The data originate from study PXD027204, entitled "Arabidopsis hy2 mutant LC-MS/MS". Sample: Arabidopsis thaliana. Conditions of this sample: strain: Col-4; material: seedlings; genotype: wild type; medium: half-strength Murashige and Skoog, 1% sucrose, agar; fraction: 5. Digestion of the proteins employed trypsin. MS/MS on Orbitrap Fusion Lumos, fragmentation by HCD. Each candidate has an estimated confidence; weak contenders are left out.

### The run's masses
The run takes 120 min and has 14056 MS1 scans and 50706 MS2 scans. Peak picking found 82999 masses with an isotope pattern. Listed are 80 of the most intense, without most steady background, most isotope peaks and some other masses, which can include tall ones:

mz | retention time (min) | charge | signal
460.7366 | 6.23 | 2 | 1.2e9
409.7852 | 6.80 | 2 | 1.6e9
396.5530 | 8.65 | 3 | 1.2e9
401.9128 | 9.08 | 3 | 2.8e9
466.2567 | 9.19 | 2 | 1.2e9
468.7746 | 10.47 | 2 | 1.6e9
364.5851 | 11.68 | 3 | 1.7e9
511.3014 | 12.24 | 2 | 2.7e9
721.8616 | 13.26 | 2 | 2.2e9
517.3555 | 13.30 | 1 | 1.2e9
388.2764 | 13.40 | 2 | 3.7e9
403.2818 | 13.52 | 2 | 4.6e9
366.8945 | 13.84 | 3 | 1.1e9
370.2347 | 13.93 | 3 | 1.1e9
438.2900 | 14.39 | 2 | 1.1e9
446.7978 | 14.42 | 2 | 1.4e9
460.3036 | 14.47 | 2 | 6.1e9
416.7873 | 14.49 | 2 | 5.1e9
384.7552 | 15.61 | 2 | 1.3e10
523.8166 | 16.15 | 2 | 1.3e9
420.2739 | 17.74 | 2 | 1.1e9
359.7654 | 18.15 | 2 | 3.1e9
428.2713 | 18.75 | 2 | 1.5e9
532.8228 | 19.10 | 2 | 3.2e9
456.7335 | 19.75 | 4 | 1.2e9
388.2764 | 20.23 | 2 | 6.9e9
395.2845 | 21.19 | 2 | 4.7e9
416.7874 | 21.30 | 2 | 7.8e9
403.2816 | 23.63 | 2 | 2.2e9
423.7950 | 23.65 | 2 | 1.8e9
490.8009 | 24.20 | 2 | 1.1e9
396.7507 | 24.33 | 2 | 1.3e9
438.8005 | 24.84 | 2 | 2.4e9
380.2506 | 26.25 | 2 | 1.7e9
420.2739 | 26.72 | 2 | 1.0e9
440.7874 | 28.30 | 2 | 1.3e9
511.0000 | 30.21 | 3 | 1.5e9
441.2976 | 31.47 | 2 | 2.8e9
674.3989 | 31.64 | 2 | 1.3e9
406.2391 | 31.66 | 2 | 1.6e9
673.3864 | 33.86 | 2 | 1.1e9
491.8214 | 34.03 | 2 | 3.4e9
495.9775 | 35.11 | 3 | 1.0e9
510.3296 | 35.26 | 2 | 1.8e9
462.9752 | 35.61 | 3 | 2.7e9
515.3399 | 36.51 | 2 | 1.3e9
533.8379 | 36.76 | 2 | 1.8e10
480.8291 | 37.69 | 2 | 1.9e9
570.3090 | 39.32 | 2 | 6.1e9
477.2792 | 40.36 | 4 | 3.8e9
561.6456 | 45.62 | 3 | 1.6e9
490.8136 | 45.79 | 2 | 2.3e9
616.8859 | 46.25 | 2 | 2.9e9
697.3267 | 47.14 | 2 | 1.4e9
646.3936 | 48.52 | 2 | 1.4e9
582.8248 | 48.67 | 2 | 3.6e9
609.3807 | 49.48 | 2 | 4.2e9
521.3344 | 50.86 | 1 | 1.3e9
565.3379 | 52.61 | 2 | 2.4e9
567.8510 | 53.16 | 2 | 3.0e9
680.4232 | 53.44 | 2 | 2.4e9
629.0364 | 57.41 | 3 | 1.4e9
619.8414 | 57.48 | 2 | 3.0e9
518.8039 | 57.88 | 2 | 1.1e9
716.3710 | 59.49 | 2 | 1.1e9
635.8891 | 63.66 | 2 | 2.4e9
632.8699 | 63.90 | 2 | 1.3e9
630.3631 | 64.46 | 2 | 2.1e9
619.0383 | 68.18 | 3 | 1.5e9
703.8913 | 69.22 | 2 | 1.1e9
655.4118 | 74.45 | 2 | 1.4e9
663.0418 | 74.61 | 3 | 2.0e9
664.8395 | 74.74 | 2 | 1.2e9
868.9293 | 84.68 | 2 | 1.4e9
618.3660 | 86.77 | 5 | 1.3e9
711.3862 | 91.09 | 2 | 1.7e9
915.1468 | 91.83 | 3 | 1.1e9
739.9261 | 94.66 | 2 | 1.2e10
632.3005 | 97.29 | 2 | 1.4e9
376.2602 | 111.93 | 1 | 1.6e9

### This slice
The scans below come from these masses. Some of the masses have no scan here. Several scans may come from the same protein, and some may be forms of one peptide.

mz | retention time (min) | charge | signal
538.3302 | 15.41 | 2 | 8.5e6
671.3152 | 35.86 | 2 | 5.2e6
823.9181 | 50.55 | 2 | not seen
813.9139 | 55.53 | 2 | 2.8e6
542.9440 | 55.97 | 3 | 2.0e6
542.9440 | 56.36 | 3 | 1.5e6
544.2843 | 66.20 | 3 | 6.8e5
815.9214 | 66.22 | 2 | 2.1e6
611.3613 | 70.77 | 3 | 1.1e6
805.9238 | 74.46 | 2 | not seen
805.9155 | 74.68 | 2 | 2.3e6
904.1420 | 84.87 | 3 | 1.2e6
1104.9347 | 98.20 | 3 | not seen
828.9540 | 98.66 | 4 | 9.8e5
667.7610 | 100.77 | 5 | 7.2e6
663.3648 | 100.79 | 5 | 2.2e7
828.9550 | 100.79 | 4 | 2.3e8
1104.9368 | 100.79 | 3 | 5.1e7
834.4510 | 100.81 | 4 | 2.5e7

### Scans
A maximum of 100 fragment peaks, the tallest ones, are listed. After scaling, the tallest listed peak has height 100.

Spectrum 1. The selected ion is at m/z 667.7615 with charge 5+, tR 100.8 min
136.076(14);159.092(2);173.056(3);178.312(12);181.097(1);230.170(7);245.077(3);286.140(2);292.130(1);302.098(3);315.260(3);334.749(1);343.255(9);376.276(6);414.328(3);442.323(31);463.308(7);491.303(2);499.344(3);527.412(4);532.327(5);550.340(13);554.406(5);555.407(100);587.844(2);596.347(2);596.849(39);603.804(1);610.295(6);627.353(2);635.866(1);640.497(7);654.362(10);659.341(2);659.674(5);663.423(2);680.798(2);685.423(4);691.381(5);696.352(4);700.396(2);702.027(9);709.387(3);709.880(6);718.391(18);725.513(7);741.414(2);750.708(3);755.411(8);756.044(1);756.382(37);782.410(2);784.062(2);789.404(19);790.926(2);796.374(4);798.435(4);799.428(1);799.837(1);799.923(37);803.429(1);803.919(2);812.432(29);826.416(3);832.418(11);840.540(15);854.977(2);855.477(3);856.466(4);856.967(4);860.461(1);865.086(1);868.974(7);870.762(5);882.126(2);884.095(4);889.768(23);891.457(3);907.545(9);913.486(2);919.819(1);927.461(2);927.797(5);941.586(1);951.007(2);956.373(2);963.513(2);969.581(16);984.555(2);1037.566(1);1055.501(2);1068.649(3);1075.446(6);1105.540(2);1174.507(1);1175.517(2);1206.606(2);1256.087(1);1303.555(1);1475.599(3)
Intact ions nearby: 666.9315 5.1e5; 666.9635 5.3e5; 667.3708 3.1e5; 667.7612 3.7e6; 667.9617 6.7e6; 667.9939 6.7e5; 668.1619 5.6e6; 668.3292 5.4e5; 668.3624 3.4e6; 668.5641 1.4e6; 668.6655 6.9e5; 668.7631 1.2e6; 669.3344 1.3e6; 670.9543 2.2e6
Annotated peaks: none
Matches: not identified

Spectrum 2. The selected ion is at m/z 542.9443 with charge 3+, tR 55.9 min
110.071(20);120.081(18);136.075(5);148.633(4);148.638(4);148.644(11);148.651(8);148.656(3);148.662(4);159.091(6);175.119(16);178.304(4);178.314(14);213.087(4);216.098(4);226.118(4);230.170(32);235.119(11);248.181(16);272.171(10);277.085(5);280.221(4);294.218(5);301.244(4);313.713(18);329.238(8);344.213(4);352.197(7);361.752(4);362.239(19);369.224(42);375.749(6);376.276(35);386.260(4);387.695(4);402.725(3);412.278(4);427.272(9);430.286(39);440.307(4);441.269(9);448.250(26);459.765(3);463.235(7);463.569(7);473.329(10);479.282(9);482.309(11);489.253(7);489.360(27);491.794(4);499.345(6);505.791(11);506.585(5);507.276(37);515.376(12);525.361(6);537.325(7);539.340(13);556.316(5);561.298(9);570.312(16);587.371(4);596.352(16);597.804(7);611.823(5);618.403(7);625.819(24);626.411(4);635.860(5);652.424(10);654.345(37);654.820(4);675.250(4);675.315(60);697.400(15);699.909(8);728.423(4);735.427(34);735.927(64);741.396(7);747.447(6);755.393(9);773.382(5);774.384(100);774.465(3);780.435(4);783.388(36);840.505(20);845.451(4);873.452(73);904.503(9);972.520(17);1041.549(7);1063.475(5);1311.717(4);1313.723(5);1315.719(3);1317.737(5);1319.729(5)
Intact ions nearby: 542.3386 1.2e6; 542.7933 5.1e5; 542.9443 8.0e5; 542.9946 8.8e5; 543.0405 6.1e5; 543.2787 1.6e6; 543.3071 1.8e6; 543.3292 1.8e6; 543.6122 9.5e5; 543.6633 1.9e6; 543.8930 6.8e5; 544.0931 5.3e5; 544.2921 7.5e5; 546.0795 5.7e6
Annotated peaks:
m/z 175.119: y1
m/z 272.171: y2
m/z 369.224: y3
m/z 482.309: y4
m/z 596.352: y5
m/z 697.400: y6
m/z 344.213: b2
m/z 507.276: b3
m/z 654.345: b4
m/z 783.388: b5
m/z 352.197: y3-NH3
m/z 780.435: y7-CH4SO
m/z 479.282: a3
m/z 755.393: a5
m/z 120.081: imm F
m/z 136.075: imm Y
m/z 230.170: cleaved tag
Matches:
1) [TMT6plex]-GGYFEM[Oxidation]TNLPPR [likely]
2) [TMT6plex]-GGYFEM[Oxidation]TNIPPR [long shot]
The I/L forms fit the peaks equally well.
Protein: Glutamate--glyoxylate aminotransferase 1 (GGAT1, Q9LR30) (or a close relative)

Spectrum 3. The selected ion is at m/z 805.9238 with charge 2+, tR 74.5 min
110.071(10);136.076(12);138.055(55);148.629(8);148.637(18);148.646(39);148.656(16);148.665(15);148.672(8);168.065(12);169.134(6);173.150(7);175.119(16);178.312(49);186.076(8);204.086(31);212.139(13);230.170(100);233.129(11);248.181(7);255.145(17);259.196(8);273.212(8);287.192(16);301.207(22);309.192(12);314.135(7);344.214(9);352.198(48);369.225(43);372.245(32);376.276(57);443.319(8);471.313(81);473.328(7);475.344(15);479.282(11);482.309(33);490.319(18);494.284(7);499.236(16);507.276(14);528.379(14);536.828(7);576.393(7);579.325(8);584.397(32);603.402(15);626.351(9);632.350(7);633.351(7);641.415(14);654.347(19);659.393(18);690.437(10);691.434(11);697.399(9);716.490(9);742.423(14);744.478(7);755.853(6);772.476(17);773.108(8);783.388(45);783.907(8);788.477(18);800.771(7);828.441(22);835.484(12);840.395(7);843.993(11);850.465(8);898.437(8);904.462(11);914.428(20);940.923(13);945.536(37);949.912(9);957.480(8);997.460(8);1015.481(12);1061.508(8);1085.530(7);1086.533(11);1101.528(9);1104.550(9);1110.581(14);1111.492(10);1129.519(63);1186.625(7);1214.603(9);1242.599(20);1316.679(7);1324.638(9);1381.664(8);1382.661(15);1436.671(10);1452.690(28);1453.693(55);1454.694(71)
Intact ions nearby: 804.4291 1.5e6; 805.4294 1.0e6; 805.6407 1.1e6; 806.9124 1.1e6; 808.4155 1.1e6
Annotated peaks:
m/z 175.119: y1
m/z 369.225: y3
m/z 482.309: y4
m/z 697.399: y6
m/z 828.441: y7
m/z 957.480: y8
m/z 1104.550: y9
m/z 1324.638: y11
m/z 287.192: b1
m/z 344.214: b2
m/z 507.276: b3
m/z 654.347: b4
m/z 783.388: b5
m/z 914.428: b6
m/z 1015.481: b7
m/z 1129.519: b8
m/z 1242.599: b9
m/z 255.145: y2-NH3
m/z 352.198: y3-NH3
m/z 579.325: y5-NH3
m/z 1086.533: y9-H2O
m/z 997.460: b7-H2O
m/z 259.196: a1
m/z 479.282: a3
m/z 626.351: a4
m/z 1101.528: a8
m/z 1214.603: a9
m/z 136.076: imm Y
m/z 230.170: cleaved tag
Matches:
1) [TMT6plex]-GGYFEMTNLPPR [likely]
2) [TMT6plex]-GGYFEMTNIPPR [long shot]
The I/L forms fit the peaks equally well.
Protein: Glutamate--glyoxylate aminotransferase 1 (GGAT1, Q9LR30) (or a close relative)

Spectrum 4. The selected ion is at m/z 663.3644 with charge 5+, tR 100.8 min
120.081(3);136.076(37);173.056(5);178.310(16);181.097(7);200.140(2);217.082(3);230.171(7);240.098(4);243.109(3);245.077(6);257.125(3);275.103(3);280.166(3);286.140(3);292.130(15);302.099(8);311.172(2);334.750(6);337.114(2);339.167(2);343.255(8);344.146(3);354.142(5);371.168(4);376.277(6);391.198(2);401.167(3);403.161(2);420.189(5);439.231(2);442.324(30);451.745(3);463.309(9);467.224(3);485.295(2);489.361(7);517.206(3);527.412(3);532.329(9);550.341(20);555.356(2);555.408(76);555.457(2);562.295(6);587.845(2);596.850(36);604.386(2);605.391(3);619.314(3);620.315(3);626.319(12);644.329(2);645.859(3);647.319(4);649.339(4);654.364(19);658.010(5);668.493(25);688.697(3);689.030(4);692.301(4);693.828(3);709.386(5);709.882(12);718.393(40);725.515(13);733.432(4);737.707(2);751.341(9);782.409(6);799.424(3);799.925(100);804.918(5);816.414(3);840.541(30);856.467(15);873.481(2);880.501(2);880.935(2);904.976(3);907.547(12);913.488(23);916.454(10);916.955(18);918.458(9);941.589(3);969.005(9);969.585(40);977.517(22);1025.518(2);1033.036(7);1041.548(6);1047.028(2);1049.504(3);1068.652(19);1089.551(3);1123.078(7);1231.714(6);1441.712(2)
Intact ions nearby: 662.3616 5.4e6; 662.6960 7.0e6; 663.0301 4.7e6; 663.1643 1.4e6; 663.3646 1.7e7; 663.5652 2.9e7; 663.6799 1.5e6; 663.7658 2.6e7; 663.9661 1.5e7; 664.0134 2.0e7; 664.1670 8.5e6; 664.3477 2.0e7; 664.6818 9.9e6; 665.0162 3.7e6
Annotated peaks:
m/z 376.277: y1
m/z 463.309: y2
m/z 550.341: y3
m/z 907.547: y6
m/z 532.329: y7 2+
m/z 596.850: y8 2+
m/z 654.364: y9 2+
m/z 718.393: y10 2+
m/z 799.925: y11 2+
m/z 856.467: y12 2+
m/z 913.488: y13 2+
m/z 977.517: y14 2+
m/z 1041.548: y15 2+
m/z 1123.078: y16 2+
m/z 343.255: b1
m/z 442.324: b2
m/z 555.408: b3
m/z 668.493: b4
m/z 725.515: b5
m/z 840.541: b6
m/z 969.585: b7
m/z 1068.652: b8
m/z 1231.714: b9
m/z 587.845: y8-H2O 2+
m/z 709.386: y10-H2O 2+
m/z 709.882: y10-NH3 2+
m/z 904.976: y13-NH3 2+
m/z 969.005: y14-NH3 2+
m/z 1033.036: y15-NH3 2+
m/z 527.412: a3
m/z 941.589: a7
m/z 173.056: GD internal
m/z 217.082: DE-CO internal
m/z 243.109: QN internal
m/z 245.077: DE internal
m/z 257.125: QQ internal
m/z 286.140: LGD internal
m/z 292.130: YQ internal
m/z 302.099: GDE internal
m/z 344.146: DEV internal
m/z 371.168: QQN internal
m/z 391.198: VYQ internal
m/z 401.167: GDEV internal
m/z 420.189: YQQ internal
m/z 120.081: imm F
m/z 136.076: imm Y
m/z 230.171: cleaved tag
Matches:
1) [TMT6plex]-LVLLGDEVYQQNIYQDERPFISSK[TMT6plex] [near certain]
Protein: Glutamate--glyoxylate aminotransferase 1 (GGAT1, Q9LR30) (or a close relative)

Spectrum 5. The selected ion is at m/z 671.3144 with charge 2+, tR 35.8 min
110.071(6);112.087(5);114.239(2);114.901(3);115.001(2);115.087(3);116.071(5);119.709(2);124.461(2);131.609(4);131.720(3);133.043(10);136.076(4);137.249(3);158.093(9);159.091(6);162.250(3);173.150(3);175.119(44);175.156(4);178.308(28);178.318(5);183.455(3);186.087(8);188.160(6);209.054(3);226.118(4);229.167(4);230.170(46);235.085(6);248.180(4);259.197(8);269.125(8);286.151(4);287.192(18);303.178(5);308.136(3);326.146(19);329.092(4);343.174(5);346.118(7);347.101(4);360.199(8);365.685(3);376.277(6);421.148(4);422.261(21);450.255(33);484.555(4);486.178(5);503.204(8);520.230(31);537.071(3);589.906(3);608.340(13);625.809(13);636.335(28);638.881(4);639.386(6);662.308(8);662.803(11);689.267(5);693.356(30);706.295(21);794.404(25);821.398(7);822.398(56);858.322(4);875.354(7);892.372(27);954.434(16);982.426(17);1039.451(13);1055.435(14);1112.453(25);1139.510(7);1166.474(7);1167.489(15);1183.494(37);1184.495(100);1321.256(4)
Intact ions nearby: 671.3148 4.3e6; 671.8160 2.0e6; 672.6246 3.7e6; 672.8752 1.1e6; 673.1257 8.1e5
Annotated peaks:
m/z 175.119: y1
m/z 303.178: y2
m/z 360.199: y3
m/z 520.230: y4
m/z 706.295: y6
m/z 892.372: y7
m/z 1055.435: y8
m/z 287.192: b1
m/z 450.255: b2
m/z 636.335: b3
m/z 693.356: b4
m/z 822.398: b5
m/z 982.426: b6
m/z 1039.451: b7
m/z 158.093: y1-NH3
m/z 286.151: y2-NH3
m/z 343.174: y3-NH3
m/z 503.204: y4-NH3
m/z 689.267: y6-NH3
m/z 875.354: y7-NH3
m/z 259.197: a1
m/z 422.261: a2
m/z 608.340: a3
m/z 794.404: a5
m/z 954.434: a6
m/z 662.308: p-H2O 2+
m/z 662.803: p-NH3 2+
m/z 186.087: GQ internal
m/z 329.092: GEC[Carbamidomethyl]-H2O internal
m/z 346.118: C[Carbamidomethyl]GQ internal
m/z 347.101: GEC[Carbamidomethyl] internal
m/z 112.087: imm R-NH3
m/z 133.043: imm C(cam)
m/z 136.076: imm Y
m/z 159.091: imm W
m/z 230.170: cleaved tag
Matches:
1) [TMT6plex]-GYWGEC[Carbamidomethyl]GQR [near certain]
Protein: Glutamate--glyoxylate aminotransferase 1 (GGAT1, Q9LR30) (or a close relative)

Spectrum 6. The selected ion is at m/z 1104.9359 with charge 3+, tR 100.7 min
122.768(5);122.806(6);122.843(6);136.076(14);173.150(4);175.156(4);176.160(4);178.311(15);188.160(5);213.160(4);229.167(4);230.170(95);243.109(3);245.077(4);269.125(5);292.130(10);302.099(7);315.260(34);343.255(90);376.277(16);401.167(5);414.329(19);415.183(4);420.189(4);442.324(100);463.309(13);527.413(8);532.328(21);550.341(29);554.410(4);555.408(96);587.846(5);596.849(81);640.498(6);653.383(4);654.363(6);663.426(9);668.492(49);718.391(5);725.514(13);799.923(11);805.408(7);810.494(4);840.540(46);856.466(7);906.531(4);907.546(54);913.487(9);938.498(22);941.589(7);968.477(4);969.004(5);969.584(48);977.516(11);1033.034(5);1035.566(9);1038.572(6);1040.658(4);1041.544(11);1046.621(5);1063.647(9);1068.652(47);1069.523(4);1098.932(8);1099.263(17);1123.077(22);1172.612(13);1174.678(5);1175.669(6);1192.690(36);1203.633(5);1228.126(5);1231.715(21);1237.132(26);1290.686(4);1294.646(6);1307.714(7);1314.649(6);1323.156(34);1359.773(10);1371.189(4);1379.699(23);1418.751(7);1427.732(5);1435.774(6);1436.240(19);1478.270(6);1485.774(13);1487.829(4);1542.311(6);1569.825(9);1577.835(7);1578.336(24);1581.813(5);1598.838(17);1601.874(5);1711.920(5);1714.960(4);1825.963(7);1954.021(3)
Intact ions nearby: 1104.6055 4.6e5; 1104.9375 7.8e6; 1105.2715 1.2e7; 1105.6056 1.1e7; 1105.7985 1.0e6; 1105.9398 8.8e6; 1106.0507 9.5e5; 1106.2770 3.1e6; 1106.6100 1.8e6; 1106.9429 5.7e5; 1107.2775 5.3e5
The same neutral mass as scan 4, at another charge and at about the same time. The peaks in common include that scan's y9 2+, y10 2+, y11 2+, y12 2+, y13 2+, y14 2+, y15 2+ and y16 2+.
Annotated peaks:
m/z 376.277: y1
m/z 463.309: y2
m/z 550.341: y3
m/z 663.426: y4
m/z 810.494: y5
m/z 907.546: y6
m/z 1063.647: y7
m/z 532.328: y7 2+
m/z 1192.690: y8
m/z 596.849: y8 2+
m/z 1307.714: y9
m/z 654.363: y9 2+
m/z 1435.774: y10
m/z 718.391: y10 2+
m/z 1598.838: y11
m/z 799.923: y11 2+
m/z 1711.920: y12
m/z 856.466: y12 2+
m/z 1825.963: y13
m/z 913.487: y13 2+
m/z 1954.021: y14
m/z 977.516: y14 2+
m/z 1041.544: y15 2+
m/z 1123.077: y16 2+
m/z 1172.612: y17 2+
m/z 1237.132: y18 2+
m/z 1294.646: y19 2+
m/z 1323.156: y20 2+
m/z 1379.699: y21 2+
m/z 1436.240: y22 2+
m/z 1485.774: y23 2+
m/z 343.255: b1
m/z 442.324: b2
m/z 555.408: b3
m/z 668.492: b4
m/z 725.514: b5
m/z 840.540: b6
m/z 969.584: b7
m/z 1068.652: b8
m/z 1231.715: b9
m/z 1359.773: b10
m/z 1487.829: b11
m/z 1601.874: b12
m/z 1714.960: b13
m/z 1203.633: b18 2+
m/z 1046.621: y7-NH3
m/z 1174.678: y8-H2O
m/z 1175.669: y8-NH3
m/z 587.846: y8-H2O 2+
m/z 1290.686: y9-NH3
m/z 1418.751: y10-NH3
m/z 1581.813: y11-NH3
m/z 969.004: y14-NH3 2+
m/z 1033.034: y15-NH3 2+
m/z 1228.126: y18-H2O 2+
m/z 1314.649: y20-NH3 2+
m/z 1371.189: y21-NH3 2+
m/z 1427.732: y22-NH3 2+
m/z 315.260: a1
m/z 414.329: a2
m/z 527.413: a3
m/z 640.498: a4
m/z 941.589: a7
m/z 1040.658: a8
m/z 1098.932: p-H2O 3+
m/z 1099.263: p-NH3 3+
m/z 213.160: VL internal
m/z 243.109: QN internal
m/z 245.077: DE internal
m/z 292.130: YQ internal
m/z 302.099: GDE internal
m/z 401.167: GDEV internal
m/z 415.183: LGDE internal
m/z 420.189: YQQ internal
m/z 136.076: imm Y
m/z 230.170: cleaved tag
Matches:
1) [TMT6plex]-LVLLGDEVYQQNIYQDERPFISSK[TMT6plex] [near certain]
Protein: Glutamate--glyoxylate aminotransferase 1 (GGAT1, Q9LR30) (or a close relative)

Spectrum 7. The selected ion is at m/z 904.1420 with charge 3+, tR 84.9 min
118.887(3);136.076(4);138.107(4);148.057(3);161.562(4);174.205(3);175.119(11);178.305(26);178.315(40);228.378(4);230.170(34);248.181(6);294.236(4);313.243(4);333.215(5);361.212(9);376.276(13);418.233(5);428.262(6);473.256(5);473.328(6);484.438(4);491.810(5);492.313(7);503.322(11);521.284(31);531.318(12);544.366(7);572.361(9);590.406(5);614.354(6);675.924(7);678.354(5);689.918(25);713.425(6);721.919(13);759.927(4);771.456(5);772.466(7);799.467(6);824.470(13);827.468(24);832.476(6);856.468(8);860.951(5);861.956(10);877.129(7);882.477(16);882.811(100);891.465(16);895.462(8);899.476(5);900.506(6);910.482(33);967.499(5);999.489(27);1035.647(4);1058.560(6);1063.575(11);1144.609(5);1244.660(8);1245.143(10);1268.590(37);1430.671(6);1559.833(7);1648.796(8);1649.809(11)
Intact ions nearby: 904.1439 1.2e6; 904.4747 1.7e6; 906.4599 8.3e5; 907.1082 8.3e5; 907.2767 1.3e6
Annotated peaks:
m/z 175.119: y1
m/z 521.284: y4
m/z 999.489: y8
m/z 1268.590: y11
m/z 861.956: y13 2+
m/z 910.482: y14 2+
m/z 967.499: y15 2+
m/z 361.212: b1
m/z 418.233: b2
m/z 531.318: b3
m/z 678.354: b4
m/z 891.465: b6
m/z 721.919: b9 2+
m/z 856.468: b12 2+
m/z 614.354: b4-CH4SO
m/z 713.425: b5-CH4SO
m/z 827.468: b6-CH4SO
m/z 333.215: a1
m/z 503.322: a3
m/z 882.811: p-CH4SO 3+
m/z 136.076: imm Y
m/z 230.170: cleaved tag
Matches:
1) [TMT6plex]-MGLM[Oxidation]VNPPK[TMT6plex]PGDISYDQFAR [near certain]
Protein: Glutamate--glyoxylate aminotransferase 1 (GGAT1, Q9LR30)

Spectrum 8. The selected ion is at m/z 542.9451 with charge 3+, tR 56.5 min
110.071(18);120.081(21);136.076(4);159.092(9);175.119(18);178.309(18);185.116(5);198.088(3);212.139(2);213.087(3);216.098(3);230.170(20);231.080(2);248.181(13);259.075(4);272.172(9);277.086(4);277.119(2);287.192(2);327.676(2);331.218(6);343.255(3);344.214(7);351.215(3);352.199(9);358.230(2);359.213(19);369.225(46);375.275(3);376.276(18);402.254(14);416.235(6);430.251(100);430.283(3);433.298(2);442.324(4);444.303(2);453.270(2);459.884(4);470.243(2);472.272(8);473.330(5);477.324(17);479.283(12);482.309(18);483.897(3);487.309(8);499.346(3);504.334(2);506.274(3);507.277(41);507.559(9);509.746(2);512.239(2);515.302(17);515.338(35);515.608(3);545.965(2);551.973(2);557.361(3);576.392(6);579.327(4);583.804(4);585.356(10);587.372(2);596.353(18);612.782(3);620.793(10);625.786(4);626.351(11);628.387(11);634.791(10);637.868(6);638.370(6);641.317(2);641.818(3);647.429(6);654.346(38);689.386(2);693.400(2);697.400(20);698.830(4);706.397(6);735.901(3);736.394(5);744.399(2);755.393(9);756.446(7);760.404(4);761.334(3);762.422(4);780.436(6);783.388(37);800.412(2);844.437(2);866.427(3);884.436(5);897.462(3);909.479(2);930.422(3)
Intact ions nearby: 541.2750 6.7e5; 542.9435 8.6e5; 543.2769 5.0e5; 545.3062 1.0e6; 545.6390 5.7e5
Annotated peaks:
m/z 175.119: y1
m/z 272.172: y2
m/z 369.225: y3
m/z 185.116: y3 2+
m/z 482.309: y4
m/z 596.353: y5
m/z 697.400: y6
m/z 844.437: y7
m/z 287.192: b1
m/z 344.214: b2
m/z 507.277: b3
m/z 654.346: b4
m/z 783.388: b5
m/z 930.422: b6
m/z 351.215: y3-H2O
m/z 352.199: y3-NH3
m/z 579.327: y5-NH3
m/z 780.436: y7-CH4SO
m/z 909.479: y8-CH4SO
m/z 866.427: b6-CH4SO
m/z 479.283: a3
m/z 626.351: a4
m/z 755.393: a5
m/z 120.081: imm F
m/z 136.076: imm Y
m/z 230.170: cleaved tag
Matches:
1) [TMT6plex]-GGYFEM[Oxidation]TNLPPR [likely]
2) [TMT6plex]-GGYFEM[Oxidation]TNIPPR [long shot]
The I/L forms fit the peaks equally well.
Protein: Glutamate--glyoxylate aminotransferase 1 (GGAT1, Q9LR30) (or a close relative)

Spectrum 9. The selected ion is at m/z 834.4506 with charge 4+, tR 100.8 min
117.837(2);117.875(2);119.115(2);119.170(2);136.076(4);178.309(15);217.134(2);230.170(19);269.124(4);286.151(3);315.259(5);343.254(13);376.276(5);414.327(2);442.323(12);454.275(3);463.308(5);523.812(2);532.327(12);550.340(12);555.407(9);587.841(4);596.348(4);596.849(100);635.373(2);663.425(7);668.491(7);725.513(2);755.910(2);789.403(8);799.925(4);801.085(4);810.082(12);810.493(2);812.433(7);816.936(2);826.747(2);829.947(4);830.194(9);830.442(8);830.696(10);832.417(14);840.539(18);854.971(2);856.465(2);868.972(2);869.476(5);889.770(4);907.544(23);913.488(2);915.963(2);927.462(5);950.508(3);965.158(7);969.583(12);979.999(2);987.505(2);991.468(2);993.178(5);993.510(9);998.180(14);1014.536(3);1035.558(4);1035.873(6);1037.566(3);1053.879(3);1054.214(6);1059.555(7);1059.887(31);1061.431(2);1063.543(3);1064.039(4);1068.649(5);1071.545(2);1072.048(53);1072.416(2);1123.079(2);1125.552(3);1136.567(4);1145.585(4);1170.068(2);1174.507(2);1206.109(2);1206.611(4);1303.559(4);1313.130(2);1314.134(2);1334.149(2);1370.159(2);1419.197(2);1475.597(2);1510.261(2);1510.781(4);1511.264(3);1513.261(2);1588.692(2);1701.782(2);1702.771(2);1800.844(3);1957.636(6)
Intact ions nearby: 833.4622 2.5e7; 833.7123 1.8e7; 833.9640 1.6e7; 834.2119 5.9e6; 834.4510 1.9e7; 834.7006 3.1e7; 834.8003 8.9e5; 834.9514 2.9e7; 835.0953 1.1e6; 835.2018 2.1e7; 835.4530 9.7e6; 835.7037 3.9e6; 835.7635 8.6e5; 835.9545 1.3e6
Annotated peaks: none
Matches: unassigned

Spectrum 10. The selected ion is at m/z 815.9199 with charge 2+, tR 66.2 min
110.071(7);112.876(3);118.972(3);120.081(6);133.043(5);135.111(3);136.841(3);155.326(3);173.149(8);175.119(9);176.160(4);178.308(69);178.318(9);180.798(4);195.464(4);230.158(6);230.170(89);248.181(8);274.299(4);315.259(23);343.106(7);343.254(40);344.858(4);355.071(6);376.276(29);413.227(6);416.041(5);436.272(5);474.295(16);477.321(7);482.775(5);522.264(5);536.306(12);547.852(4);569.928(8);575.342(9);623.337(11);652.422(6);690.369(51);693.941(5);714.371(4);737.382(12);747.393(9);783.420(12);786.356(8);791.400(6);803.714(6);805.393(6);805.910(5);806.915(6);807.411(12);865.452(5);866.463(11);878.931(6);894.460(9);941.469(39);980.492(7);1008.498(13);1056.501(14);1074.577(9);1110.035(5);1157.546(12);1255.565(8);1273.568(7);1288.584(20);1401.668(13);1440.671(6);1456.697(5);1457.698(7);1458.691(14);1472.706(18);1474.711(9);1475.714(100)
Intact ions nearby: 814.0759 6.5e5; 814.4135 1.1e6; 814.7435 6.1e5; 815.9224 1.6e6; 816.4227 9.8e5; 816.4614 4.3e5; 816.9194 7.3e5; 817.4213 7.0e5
Annotated peaks:
m/z 376.276: y1
m/z 536.306: y2
m/z 623.337: y3
m/z 737.382: y4
m/z 941.469: y6
m/z 1056.501: y7
m/z 1157.546: y8
m/z 1288.584: y9
m/z 343.254: b1
m/z 474.295: b2
m/z 575.342: b3
m/z 690.369: b4
m/z 747.393: b5
m/z 894.460: b6
m/z 1008.498: b7
m/z 1255.565: b9
m/z 315.259: a1
m/z 866.463: a6
m/z 806.915: p-H2O 2+
m/z 807.411: p-NH3 2+
m/z 120.081: imm F
m/z 133.043: imm C(cam)
m/z 230.170: cleaved tag
Matches:
1) [TMT6plex]-LMTDGFNSC[Carbamidomethyl]K[TMT6plex] [near certain]
Protein: Glutamate--glyoxylate aminotransferase 1 (GGAT1, Q9LR30)

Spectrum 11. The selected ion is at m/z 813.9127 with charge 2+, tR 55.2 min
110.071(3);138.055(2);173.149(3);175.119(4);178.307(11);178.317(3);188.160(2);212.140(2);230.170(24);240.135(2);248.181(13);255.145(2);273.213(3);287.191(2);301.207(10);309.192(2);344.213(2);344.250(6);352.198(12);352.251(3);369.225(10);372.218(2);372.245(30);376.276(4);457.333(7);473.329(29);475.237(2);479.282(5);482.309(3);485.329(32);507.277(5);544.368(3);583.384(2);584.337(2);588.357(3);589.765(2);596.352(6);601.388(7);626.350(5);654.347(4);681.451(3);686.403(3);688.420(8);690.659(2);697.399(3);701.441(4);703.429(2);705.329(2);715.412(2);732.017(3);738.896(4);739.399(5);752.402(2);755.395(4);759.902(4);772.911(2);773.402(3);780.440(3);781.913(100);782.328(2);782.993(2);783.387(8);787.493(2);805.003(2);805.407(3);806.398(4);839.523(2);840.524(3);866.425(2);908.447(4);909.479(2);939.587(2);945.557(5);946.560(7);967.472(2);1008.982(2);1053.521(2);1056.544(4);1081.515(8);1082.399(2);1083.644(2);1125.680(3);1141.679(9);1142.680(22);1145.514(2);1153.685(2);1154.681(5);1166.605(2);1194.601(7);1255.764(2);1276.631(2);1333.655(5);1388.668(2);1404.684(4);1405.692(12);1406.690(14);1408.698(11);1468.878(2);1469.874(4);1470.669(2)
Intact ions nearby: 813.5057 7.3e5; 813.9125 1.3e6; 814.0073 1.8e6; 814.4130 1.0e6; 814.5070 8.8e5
Annotated peaks:
m/z 175.119: y1
m/z 369.225: y3
m/z 482.309: y4
m/z 596.352: y5
m/z 697.399: y6
m/z 287.191: b1
m/z 344.213: b2
m/z 507.277: b3
m/z 654.347: b4
m/z 783.387: b5
m/z 1145.514: b8
m/z 255.145: y2-NH3
m/z 352.198: y3-NH3
m/z 780.440: y7-CH4SO
m/z 909.479: y8-CH4SO
m/z 1056.544: y9-CH4SO
m/z 1276.631: y11-CH4SO
m/z 866.425: b6-CH4SO
m/z 967.472: b7-CH4SO
m/z 1081.515: b8-CH4SO
m/z 1194.601: b9-CH4SO
m/z 479.282: a3
m/z 626.350: a4
m/z 755.395: a5
m/z 781.913: p-CH4SO 2+
m/z 230.170: cleaved tag
Matches:
1) [TMT6plex]-GGYFEM[Oxidation]TNLPPR [toss-up]
2) [TMT6plex]-GGYFEM[Oxidation]TNIPPR [long shot]
The I/L forms fit the peaks equally well.
Protein: Glutamate--glyoxylate aminotransferase 1 (GGAT1, Q9LR30) (or a close relative)
Likely interfering peptide: [TMT6plex]-AALPVGTVSGAPK[TMT6plex], 2+, precursor 813.50. Ions: b2 372.245, y1 376.276, y2 473.329, b3 485.329, y3 544.368, y4 601.388, b5 681.451, y5 688.420, y6 787.493, b7 839.523, y8 945.557, y10 1141.679, b11 1153.685

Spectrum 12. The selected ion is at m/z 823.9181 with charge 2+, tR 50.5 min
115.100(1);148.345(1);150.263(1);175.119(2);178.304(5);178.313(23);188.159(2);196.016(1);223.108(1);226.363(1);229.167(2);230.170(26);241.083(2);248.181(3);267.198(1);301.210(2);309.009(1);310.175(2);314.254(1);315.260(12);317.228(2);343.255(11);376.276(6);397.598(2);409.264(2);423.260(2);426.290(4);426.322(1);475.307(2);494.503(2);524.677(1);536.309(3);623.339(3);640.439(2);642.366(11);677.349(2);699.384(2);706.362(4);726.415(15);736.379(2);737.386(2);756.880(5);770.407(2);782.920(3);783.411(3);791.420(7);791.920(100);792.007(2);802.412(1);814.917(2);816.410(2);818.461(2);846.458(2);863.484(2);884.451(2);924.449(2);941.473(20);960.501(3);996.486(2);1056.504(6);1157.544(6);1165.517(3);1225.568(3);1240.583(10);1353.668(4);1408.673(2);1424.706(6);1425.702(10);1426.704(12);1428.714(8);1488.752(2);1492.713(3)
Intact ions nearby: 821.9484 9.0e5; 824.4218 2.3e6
Against scan 10, this peptide measures about 16.00 Da heavier. The peaks in common include scan 10's b1, y1, y2, y3, y4, y6, y7 and y8. Shifted by that mass: that scan's b4 to 706.362.
Annotated peaks:
m/z 376.276: y1
m/z 536.309: y2
m/z 623.339: y3
m/z 737.386: y4
m/z 884.451: y5
m/z 941.473: y6
m/z 1056.504: y7
m/z 1157.544: y8
m/z 343.255: b1
m/z 706.362: b4
m/z 924.449: y6-NH3
m/z 1240.583: y9-CH4SO
m/z 426.290: b2-CH4SO
m/z 642.366: b4-CH4SO
m/z 699.384: b5-CH4SO
m/z 846.458: b6-CH4SO
m/z 960.501: b7-CH4SO
m/z 315.260: a1
m/z 791.920: p-CH4SO 2+
m/z 814.917: p-H2O 2+
m/z 230.170: cleaved tag
Matches:
1) [TMT6plex]-LM[Oxidation]TDGFNSC[Carbamidomethyl]K[TMT6plex] [near certain]
Protein: Glutamate--glyoxylate aminotransferase 1 (GGAT1, Q9LR30)

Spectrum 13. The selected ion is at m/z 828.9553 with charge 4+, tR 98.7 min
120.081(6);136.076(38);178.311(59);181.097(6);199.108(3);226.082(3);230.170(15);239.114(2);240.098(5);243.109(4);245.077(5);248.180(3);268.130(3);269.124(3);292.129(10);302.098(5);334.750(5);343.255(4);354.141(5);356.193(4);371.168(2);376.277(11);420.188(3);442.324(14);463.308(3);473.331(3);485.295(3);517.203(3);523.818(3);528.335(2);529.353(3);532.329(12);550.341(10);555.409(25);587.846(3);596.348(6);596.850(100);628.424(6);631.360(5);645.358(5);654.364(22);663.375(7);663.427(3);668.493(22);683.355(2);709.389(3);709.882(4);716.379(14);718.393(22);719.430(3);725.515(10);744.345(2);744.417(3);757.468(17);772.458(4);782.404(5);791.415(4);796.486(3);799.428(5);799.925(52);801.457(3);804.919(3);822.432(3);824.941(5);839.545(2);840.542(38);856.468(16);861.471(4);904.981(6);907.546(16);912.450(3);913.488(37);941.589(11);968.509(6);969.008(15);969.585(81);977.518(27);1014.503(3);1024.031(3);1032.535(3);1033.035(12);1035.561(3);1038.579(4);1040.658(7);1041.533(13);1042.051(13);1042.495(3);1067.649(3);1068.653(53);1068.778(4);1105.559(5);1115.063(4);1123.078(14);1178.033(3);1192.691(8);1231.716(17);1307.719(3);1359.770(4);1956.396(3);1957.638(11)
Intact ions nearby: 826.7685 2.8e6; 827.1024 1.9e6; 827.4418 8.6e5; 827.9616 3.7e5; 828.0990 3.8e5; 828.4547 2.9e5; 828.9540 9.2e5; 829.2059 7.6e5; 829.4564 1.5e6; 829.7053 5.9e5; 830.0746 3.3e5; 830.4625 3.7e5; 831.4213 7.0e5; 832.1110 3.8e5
The same neutral mass as scan 6, at another charge, but 2 min earlier. Recurring here: that scan's y9, y9 2+, y10 2+, y11 2+, y12 2+, y13 2+, y14 2+ and y16 2+.
Annotated peaks:
m/z 376.277: y1
m/z 463.308: y2
m/z 550.341: y3
m/z 663.427: y4
m/z 907.546: y6
m/z 532.329: y7 2+
m/z 1192.691: y8
m/z 596.850: y8 2+
m/z 1307.719: y9
m/z 654.364: y9 2+
m/z 718.393: y10 2+
m/z 799.925: y11 2+
m/z 856.468: y12 2+
m/z 913.488: y13 2+
m/z 977.518: y14 2+
m/z 1123.078: y16 2+
m/z 343.255: b1
m/z 442.324: b2
m/z 555.409: b3
m/z 668.493: b4
m/z 725.515: b5
m/z 840.542: b6
m/z 969.585: b7
m/z 1068.653: b8
m/z 1231.716: b9
m/z 1359.770: b10
m/z 523.818: y7-NH3 2+
m/z 587.846: y8-H2O 2+
m/z 645.358: y9-H2O 2+
m/z 709.389: y10-H2O 2+
m/z 709.882: y10-NH3 2+
m/z 791.415: y11-NH3 2+
m/z 904.981: y13-NH3 2+
m/z 968.509: y14-H2O 2+
m/z 969.008: y14-NH3 2+
m/z 1032.535: y15-H2O 2+
m/z 1033.035: y15-NH3 2+
m/z 941.589: a7
m/z 1040.658: a8
m/z 243.109: QN internal
m/z 245.077: DE internal
m/z 292.129: YQ internal
m/z 302.098: GDE internal
m/z 356.193: QNI internal
m/z 371.168: QQN internal
m/z 420.188: YQQ internal
m/z 120.081: imm F
m/z 136.076: imm Y
m/z 230.170: cleaved tag
Matches:
1) [TMT6plex]-LVLLGDEVYQQNIYQDERPFISSK[TMT6plex] [near certain]
Protein: Glutamate--glyoxylate aminotransferase 1 (GGAT1, Q9LR30) (or a close relative)

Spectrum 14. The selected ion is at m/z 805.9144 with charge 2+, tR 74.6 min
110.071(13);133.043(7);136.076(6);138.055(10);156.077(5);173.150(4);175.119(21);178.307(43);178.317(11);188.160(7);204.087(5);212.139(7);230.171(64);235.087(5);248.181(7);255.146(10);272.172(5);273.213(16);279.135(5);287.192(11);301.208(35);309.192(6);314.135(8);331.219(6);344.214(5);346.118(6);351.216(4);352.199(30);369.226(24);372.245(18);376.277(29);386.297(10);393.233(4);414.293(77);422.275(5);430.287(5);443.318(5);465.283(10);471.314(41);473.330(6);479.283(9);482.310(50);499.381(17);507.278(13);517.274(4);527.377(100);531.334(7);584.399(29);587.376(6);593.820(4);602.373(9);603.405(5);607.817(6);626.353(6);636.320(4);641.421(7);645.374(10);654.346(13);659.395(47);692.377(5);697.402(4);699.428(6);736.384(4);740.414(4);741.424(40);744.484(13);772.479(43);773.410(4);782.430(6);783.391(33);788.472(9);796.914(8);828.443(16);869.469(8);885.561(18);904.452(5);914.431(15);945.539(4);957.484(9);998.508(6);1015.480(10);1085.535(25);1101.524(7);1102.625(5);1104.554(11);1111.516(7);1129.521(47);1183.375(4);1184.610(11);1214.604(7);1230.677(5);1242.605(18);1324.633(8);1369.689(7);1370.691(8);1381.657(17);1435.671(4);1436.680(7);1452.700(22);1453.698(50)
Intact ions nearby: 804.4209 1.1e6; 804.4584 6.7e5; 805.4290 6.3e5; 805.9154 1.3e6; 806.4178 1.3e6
Annotated peaks:
m/z 175.119: y1
m/z 272.172: y2
m/z 369.226: y3
m/z 482.310: y4
m/z 697.402: y6
m/z 828.443: y7
m/z 957.484: y8
m/z 1104.554: y9
m/z 1324.633: y11
m/z 287.192: b1
m/z 344.214: b2
m/z 507.278: b3
m/z 654.346: b4
m/z 783.391: b5
m/z 914.431: b6
m/z 1015.480: b7
m/z 1129.521: b8
m/z 1242.605: b9
m/z 255.146: y2-NH3
m/z 351.216: y3-H2O
m/z 352.199: y3-NH3
m/z 465.283: y4-NH3
m/z 1111.516: b8-H2O
m/z 479.283: a3
m/z 626.353: a4
m/z 1101.524: a8
m/z 1214.604: a9
m/z 796.914: p-H2O 2+
m/z 136.076: imm Y
m/z 230.171: cleaved tag
Matches:
1) [TMT6plex]-GGYFEMTNLPPR [likely]
2) [TMT6plex]-GGYFEMTNIPPR [long shot]
The I/L forms fit the peaks equally well.
Protein: Glutamate--glyoxylate aminotransferase 1 (GGAT1, Q9LR30) (or a close relative)

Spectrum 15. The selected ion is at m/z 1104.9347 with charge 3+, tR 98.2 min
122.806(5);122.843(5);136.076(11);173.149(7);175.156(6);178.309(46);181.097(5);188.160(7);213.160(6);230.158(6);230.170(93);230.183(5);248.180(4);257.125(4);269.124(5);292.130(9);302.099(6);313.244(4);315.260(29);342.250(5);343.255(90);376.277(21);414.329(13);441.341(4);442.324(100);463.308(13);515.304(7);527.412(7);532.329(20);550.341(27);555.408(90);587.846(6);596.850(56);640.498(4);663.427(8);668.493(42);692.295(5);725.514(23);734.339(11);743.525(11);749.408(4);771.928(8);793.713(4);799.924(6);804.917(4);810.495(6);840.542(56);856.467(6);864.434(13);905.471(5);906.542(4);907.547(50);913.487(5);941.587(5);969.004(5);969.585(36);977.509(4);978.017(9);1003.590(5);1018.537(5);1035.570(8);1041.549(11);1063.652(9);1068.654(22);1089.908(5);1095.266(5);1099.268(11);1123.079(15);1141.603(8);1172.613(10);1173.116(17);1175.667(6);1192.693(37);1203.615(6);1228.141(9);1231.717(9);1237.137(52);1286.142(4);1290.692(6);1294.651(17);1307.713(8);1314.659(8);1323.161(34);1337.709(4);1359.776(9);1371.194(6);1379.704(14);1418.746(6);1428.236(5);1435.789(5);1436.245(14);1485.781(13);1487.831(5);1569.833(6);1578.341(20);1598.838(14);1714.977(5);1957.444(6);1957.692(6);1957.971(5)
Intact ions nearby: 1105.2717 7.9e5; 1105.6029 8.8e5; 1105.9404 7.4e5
Same neutral mass as scan 4, at another charge, but 3 min earlier. Shared peaks include scan 4's y6, y7 2+, y8 2+, y11 2+, y12 2+, y13 2+, y15 2+ and y16 2+.
Annotated peaks:
m/z 376.277: y1
m/z 463.308: y2
m/z 550.341: y3
m/z 663.427: y4
m/z 810.495: y5
m/z 907.547: y6
m/z 1063.652: y7
m/z 532.329: y7 2+
m/z 1192.693: y8
m/z 596.850: y8 2+
m/z 1307.713: y9
m/z 1435.789: y10
m/z 1598.838: y11
m/z 799.924: y11 2+
m/z 856.467: y12 2+
m/z 913.487: y13 2+
m/z 1041.549: y15 2+
m/z 1123.079: y16 2+
m/z 1172.613: y17 2+
m/z 1237.137: y18 2+
m/z 1294.651: y19 2+
m/z 1323.161: y20 2+
m/z 1379.704: y21 2+
m/z 1436.245: y22 2+
m/z 1485.781: y23 2+
m/z 343.255: b1
m/z 442.324: b2
m/z 555.408: b3
m/z 668.493: b4
m/z 725.514: b5
m/z 840.542: b6
m/z 969.585: b7
m/z 1068.654: b8
m/z 1231.717: b9
m/z 1359.776: b10
m/z 1487.831: b11
m/z 1714.977: b13
m/z 1175.667: y8-NH3
m/z 587.846: y8-H2O 2+
m/z 1290.692: y9-NH3
m/z 1418.746: y10-NH3
m/z 969.004: y14-NH3 2+
m/z 1228.141: y18-H2O 2+
m/z 1286.142: y19-NH3 2+
m/z 1314.659: y20-NH3 2+
m/z 1371.194: y21-NH3 2+
m/z 315.260: a1
m/z 414.329: a2
m/z 527.412: a3
m/z 640.498: a4
m/z 941.587: a7
m/z 1099.268: p-NH3 3+
m/z 213.160: VL internal
m/z 257.125: QQ internal
m/z 292.130: YQ internal
m/z 302.099: GDE internal
m/z 136.076: imm Y
m/z 230.170: cleaved tag
m/z 1173.116: y17 2+ isotope
Matches:
1) [TMT6plex]-LVLLGDEVYQQNIYQDERPFISSK[TMT6plex] [near certain]
Protein: Glutamate--glyoxylate aminotransferase 1 (GGAT1, Q9LR30) (or a close relative)

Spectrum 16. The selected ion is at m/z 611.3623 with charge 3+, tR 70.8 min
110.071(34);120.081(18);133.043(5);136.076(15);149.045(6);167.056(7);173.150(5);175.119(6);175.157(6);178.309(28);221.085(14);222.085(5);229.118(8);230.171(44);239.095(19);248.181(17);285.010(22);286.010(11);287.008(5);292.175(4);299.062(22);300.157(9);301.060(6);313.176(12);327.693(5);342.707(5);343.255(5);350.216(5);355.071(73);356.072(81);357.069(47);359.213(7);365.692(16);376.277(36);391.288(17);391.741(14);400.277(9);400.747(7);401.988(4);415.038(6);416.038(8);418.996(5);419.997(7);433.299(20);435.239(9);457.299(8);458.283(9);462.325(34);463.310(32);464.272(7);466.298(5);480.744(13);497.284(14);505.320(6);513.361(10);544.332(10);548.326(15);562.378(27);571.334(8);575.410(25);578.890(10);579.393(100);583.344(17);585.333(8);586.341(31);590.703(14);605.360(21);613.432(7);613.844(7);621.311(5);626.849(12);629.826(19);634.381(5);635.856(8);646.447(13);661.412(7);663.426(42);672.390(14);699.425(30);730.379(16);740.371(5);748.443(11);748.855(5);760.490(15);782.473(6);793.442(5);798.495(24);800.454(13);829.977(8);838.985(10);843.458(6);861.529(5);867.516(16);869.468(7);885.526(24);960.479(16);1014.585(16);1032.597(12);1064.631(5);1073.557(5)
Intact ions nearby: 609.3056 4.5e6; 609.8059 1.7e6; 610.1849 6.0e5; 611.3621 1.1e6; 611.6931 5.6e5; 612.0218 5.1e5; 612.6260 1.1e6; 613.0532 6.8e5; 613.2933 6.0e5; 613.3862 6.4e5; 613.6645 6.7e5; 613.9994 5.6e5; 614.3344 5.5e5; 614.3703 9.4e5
Annotated peaks:
m/z 376.277: y1
m/z 463.310: y2
m/z 562.378: y3
m/z 663.426: y4
m/z 400.747: y5 2+
m/z 359.213: b1
m/z 458.283: b2
m/z 586.341: b3
m/z 699.425: b4
m/z 798.495: b5
m/z 885.526: b6
m/z 1032.597: b7
m/z 585.333: b8 2+
m/z 635.856: b9 2+
m/z 782.473: y5-H2O
m/z 391.741: y5-H2O 2+
m/z 867.516: b6-H2O
m/z 1014.585: b7-H2O
m/z 626.849: b9-H2O 2+
m/z 605.360: p-H2O 3+
m/z 110.071: imm H
m/z 120.081: imm F
m/z 230.171: cleaved tag
Matches:
1) [TMT6plex]-EVQLVSFHTVSK[TMT6plex] [near certain]
Protein: Glutamate--glyoxylate aminotransferase 1 (GGAT1, Q9LR30)

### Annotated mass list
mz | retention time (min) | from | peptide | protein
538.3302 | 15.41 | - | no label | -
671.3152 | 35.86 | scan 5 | [TMT6plex]-GYWGEC[Carbamidomethyl]GQR | GGAT1 (or a close relative)
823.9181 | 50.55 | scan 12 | [TMT6plex]-LM[Oxidation]TDGFNSC[Carbamidomethyl]K[TMT6plex] | GGAT1
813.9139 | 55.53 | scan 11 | [TMT6plex]-GGYFEM[Oxidation]TNLPPR (I or L uncertain) | GGAT1 (or a close relative)
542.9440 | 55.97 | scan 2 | [TMT6plex]-GGYFEM[Oxidation]TNLPPR (I or L uncertain) | GGAT1 (or a close relative)
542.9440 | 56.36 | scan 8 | [TMT6plex]-GGYFEM[Oxidation]TNLPPR (I or L uncertain) | GGAT1 (or a close relative)
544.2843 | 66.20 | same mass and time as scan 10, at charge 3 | [TMT6plex]-LMTDGFNSC[Carbamidomethyl]K[TMT6plex] | GGAT1
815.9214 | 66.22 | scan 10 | [TMT6plex]-LMTDGFNSC[Carbamidomethyl]K[TMT6plex] | GGAT1
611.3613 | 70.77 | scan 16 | [TMT6plex]-EVQLVSFHTVSK[TMT6plex] | GGAT1
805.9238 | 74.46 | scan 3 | [TMT6plex]-GGYFEMTNLPPR (I or L uncertain) | GGAT1 (or a close relative)
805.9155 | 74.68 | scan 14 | [TMT6plex]-GGYFEMTNLPPR (I or L uncertain) | GGAT1 (or a close relative)
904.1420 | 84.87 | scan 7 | [TMT6plex]-MGLM[Oxidation]VNPPK[TMT6plex]PGDISYDQFAR | GGAT1
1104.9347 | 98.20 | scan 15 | [TMT6plex]-LVLLGDEVYQQNIYQDERPFISSK[TMT6plex] | GGAT1 (or a close relative)
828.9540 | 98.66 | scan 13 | [TMT6plex]-LVLLGDEVYQQNIYQDERPFISSK[TMT6plex] | GGAT1 (or a close relative)
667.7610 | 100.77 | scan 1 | no label | -
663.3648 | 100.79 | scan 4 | [TMT6plex]-LVLLGDEVYQQNIYQDERPFISSK[TMT6plex] | GGAT1 (or a close relative)
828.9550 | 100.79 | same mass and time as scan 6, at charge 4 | [TMT6plex]-LVLLGDEVYQQNIYQDERPFISSK[TMT6plex] | GGAT1 (or a close relative)
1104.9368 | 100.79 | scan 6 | [TMT6plex]-LVLLGDEVYQQNIYQDERPFISSK[TMT6plex] | GGAT1 (or a close relative)
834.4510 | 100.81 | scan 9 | no label | -

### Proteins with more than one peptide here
- Scans 2, 3, 4, 5, 6, 7, 8, 10, 11, 12, 13, 14, 15 and 16: 6 peptides of Glutamate--glyoxylate aminotransferase 1 (GGAT1, Q9LR30). These scans cover residues 244-267, 280-312, 335-354 and 369-378 of its 481 residues. 3 of the peptides could also come from a close relative.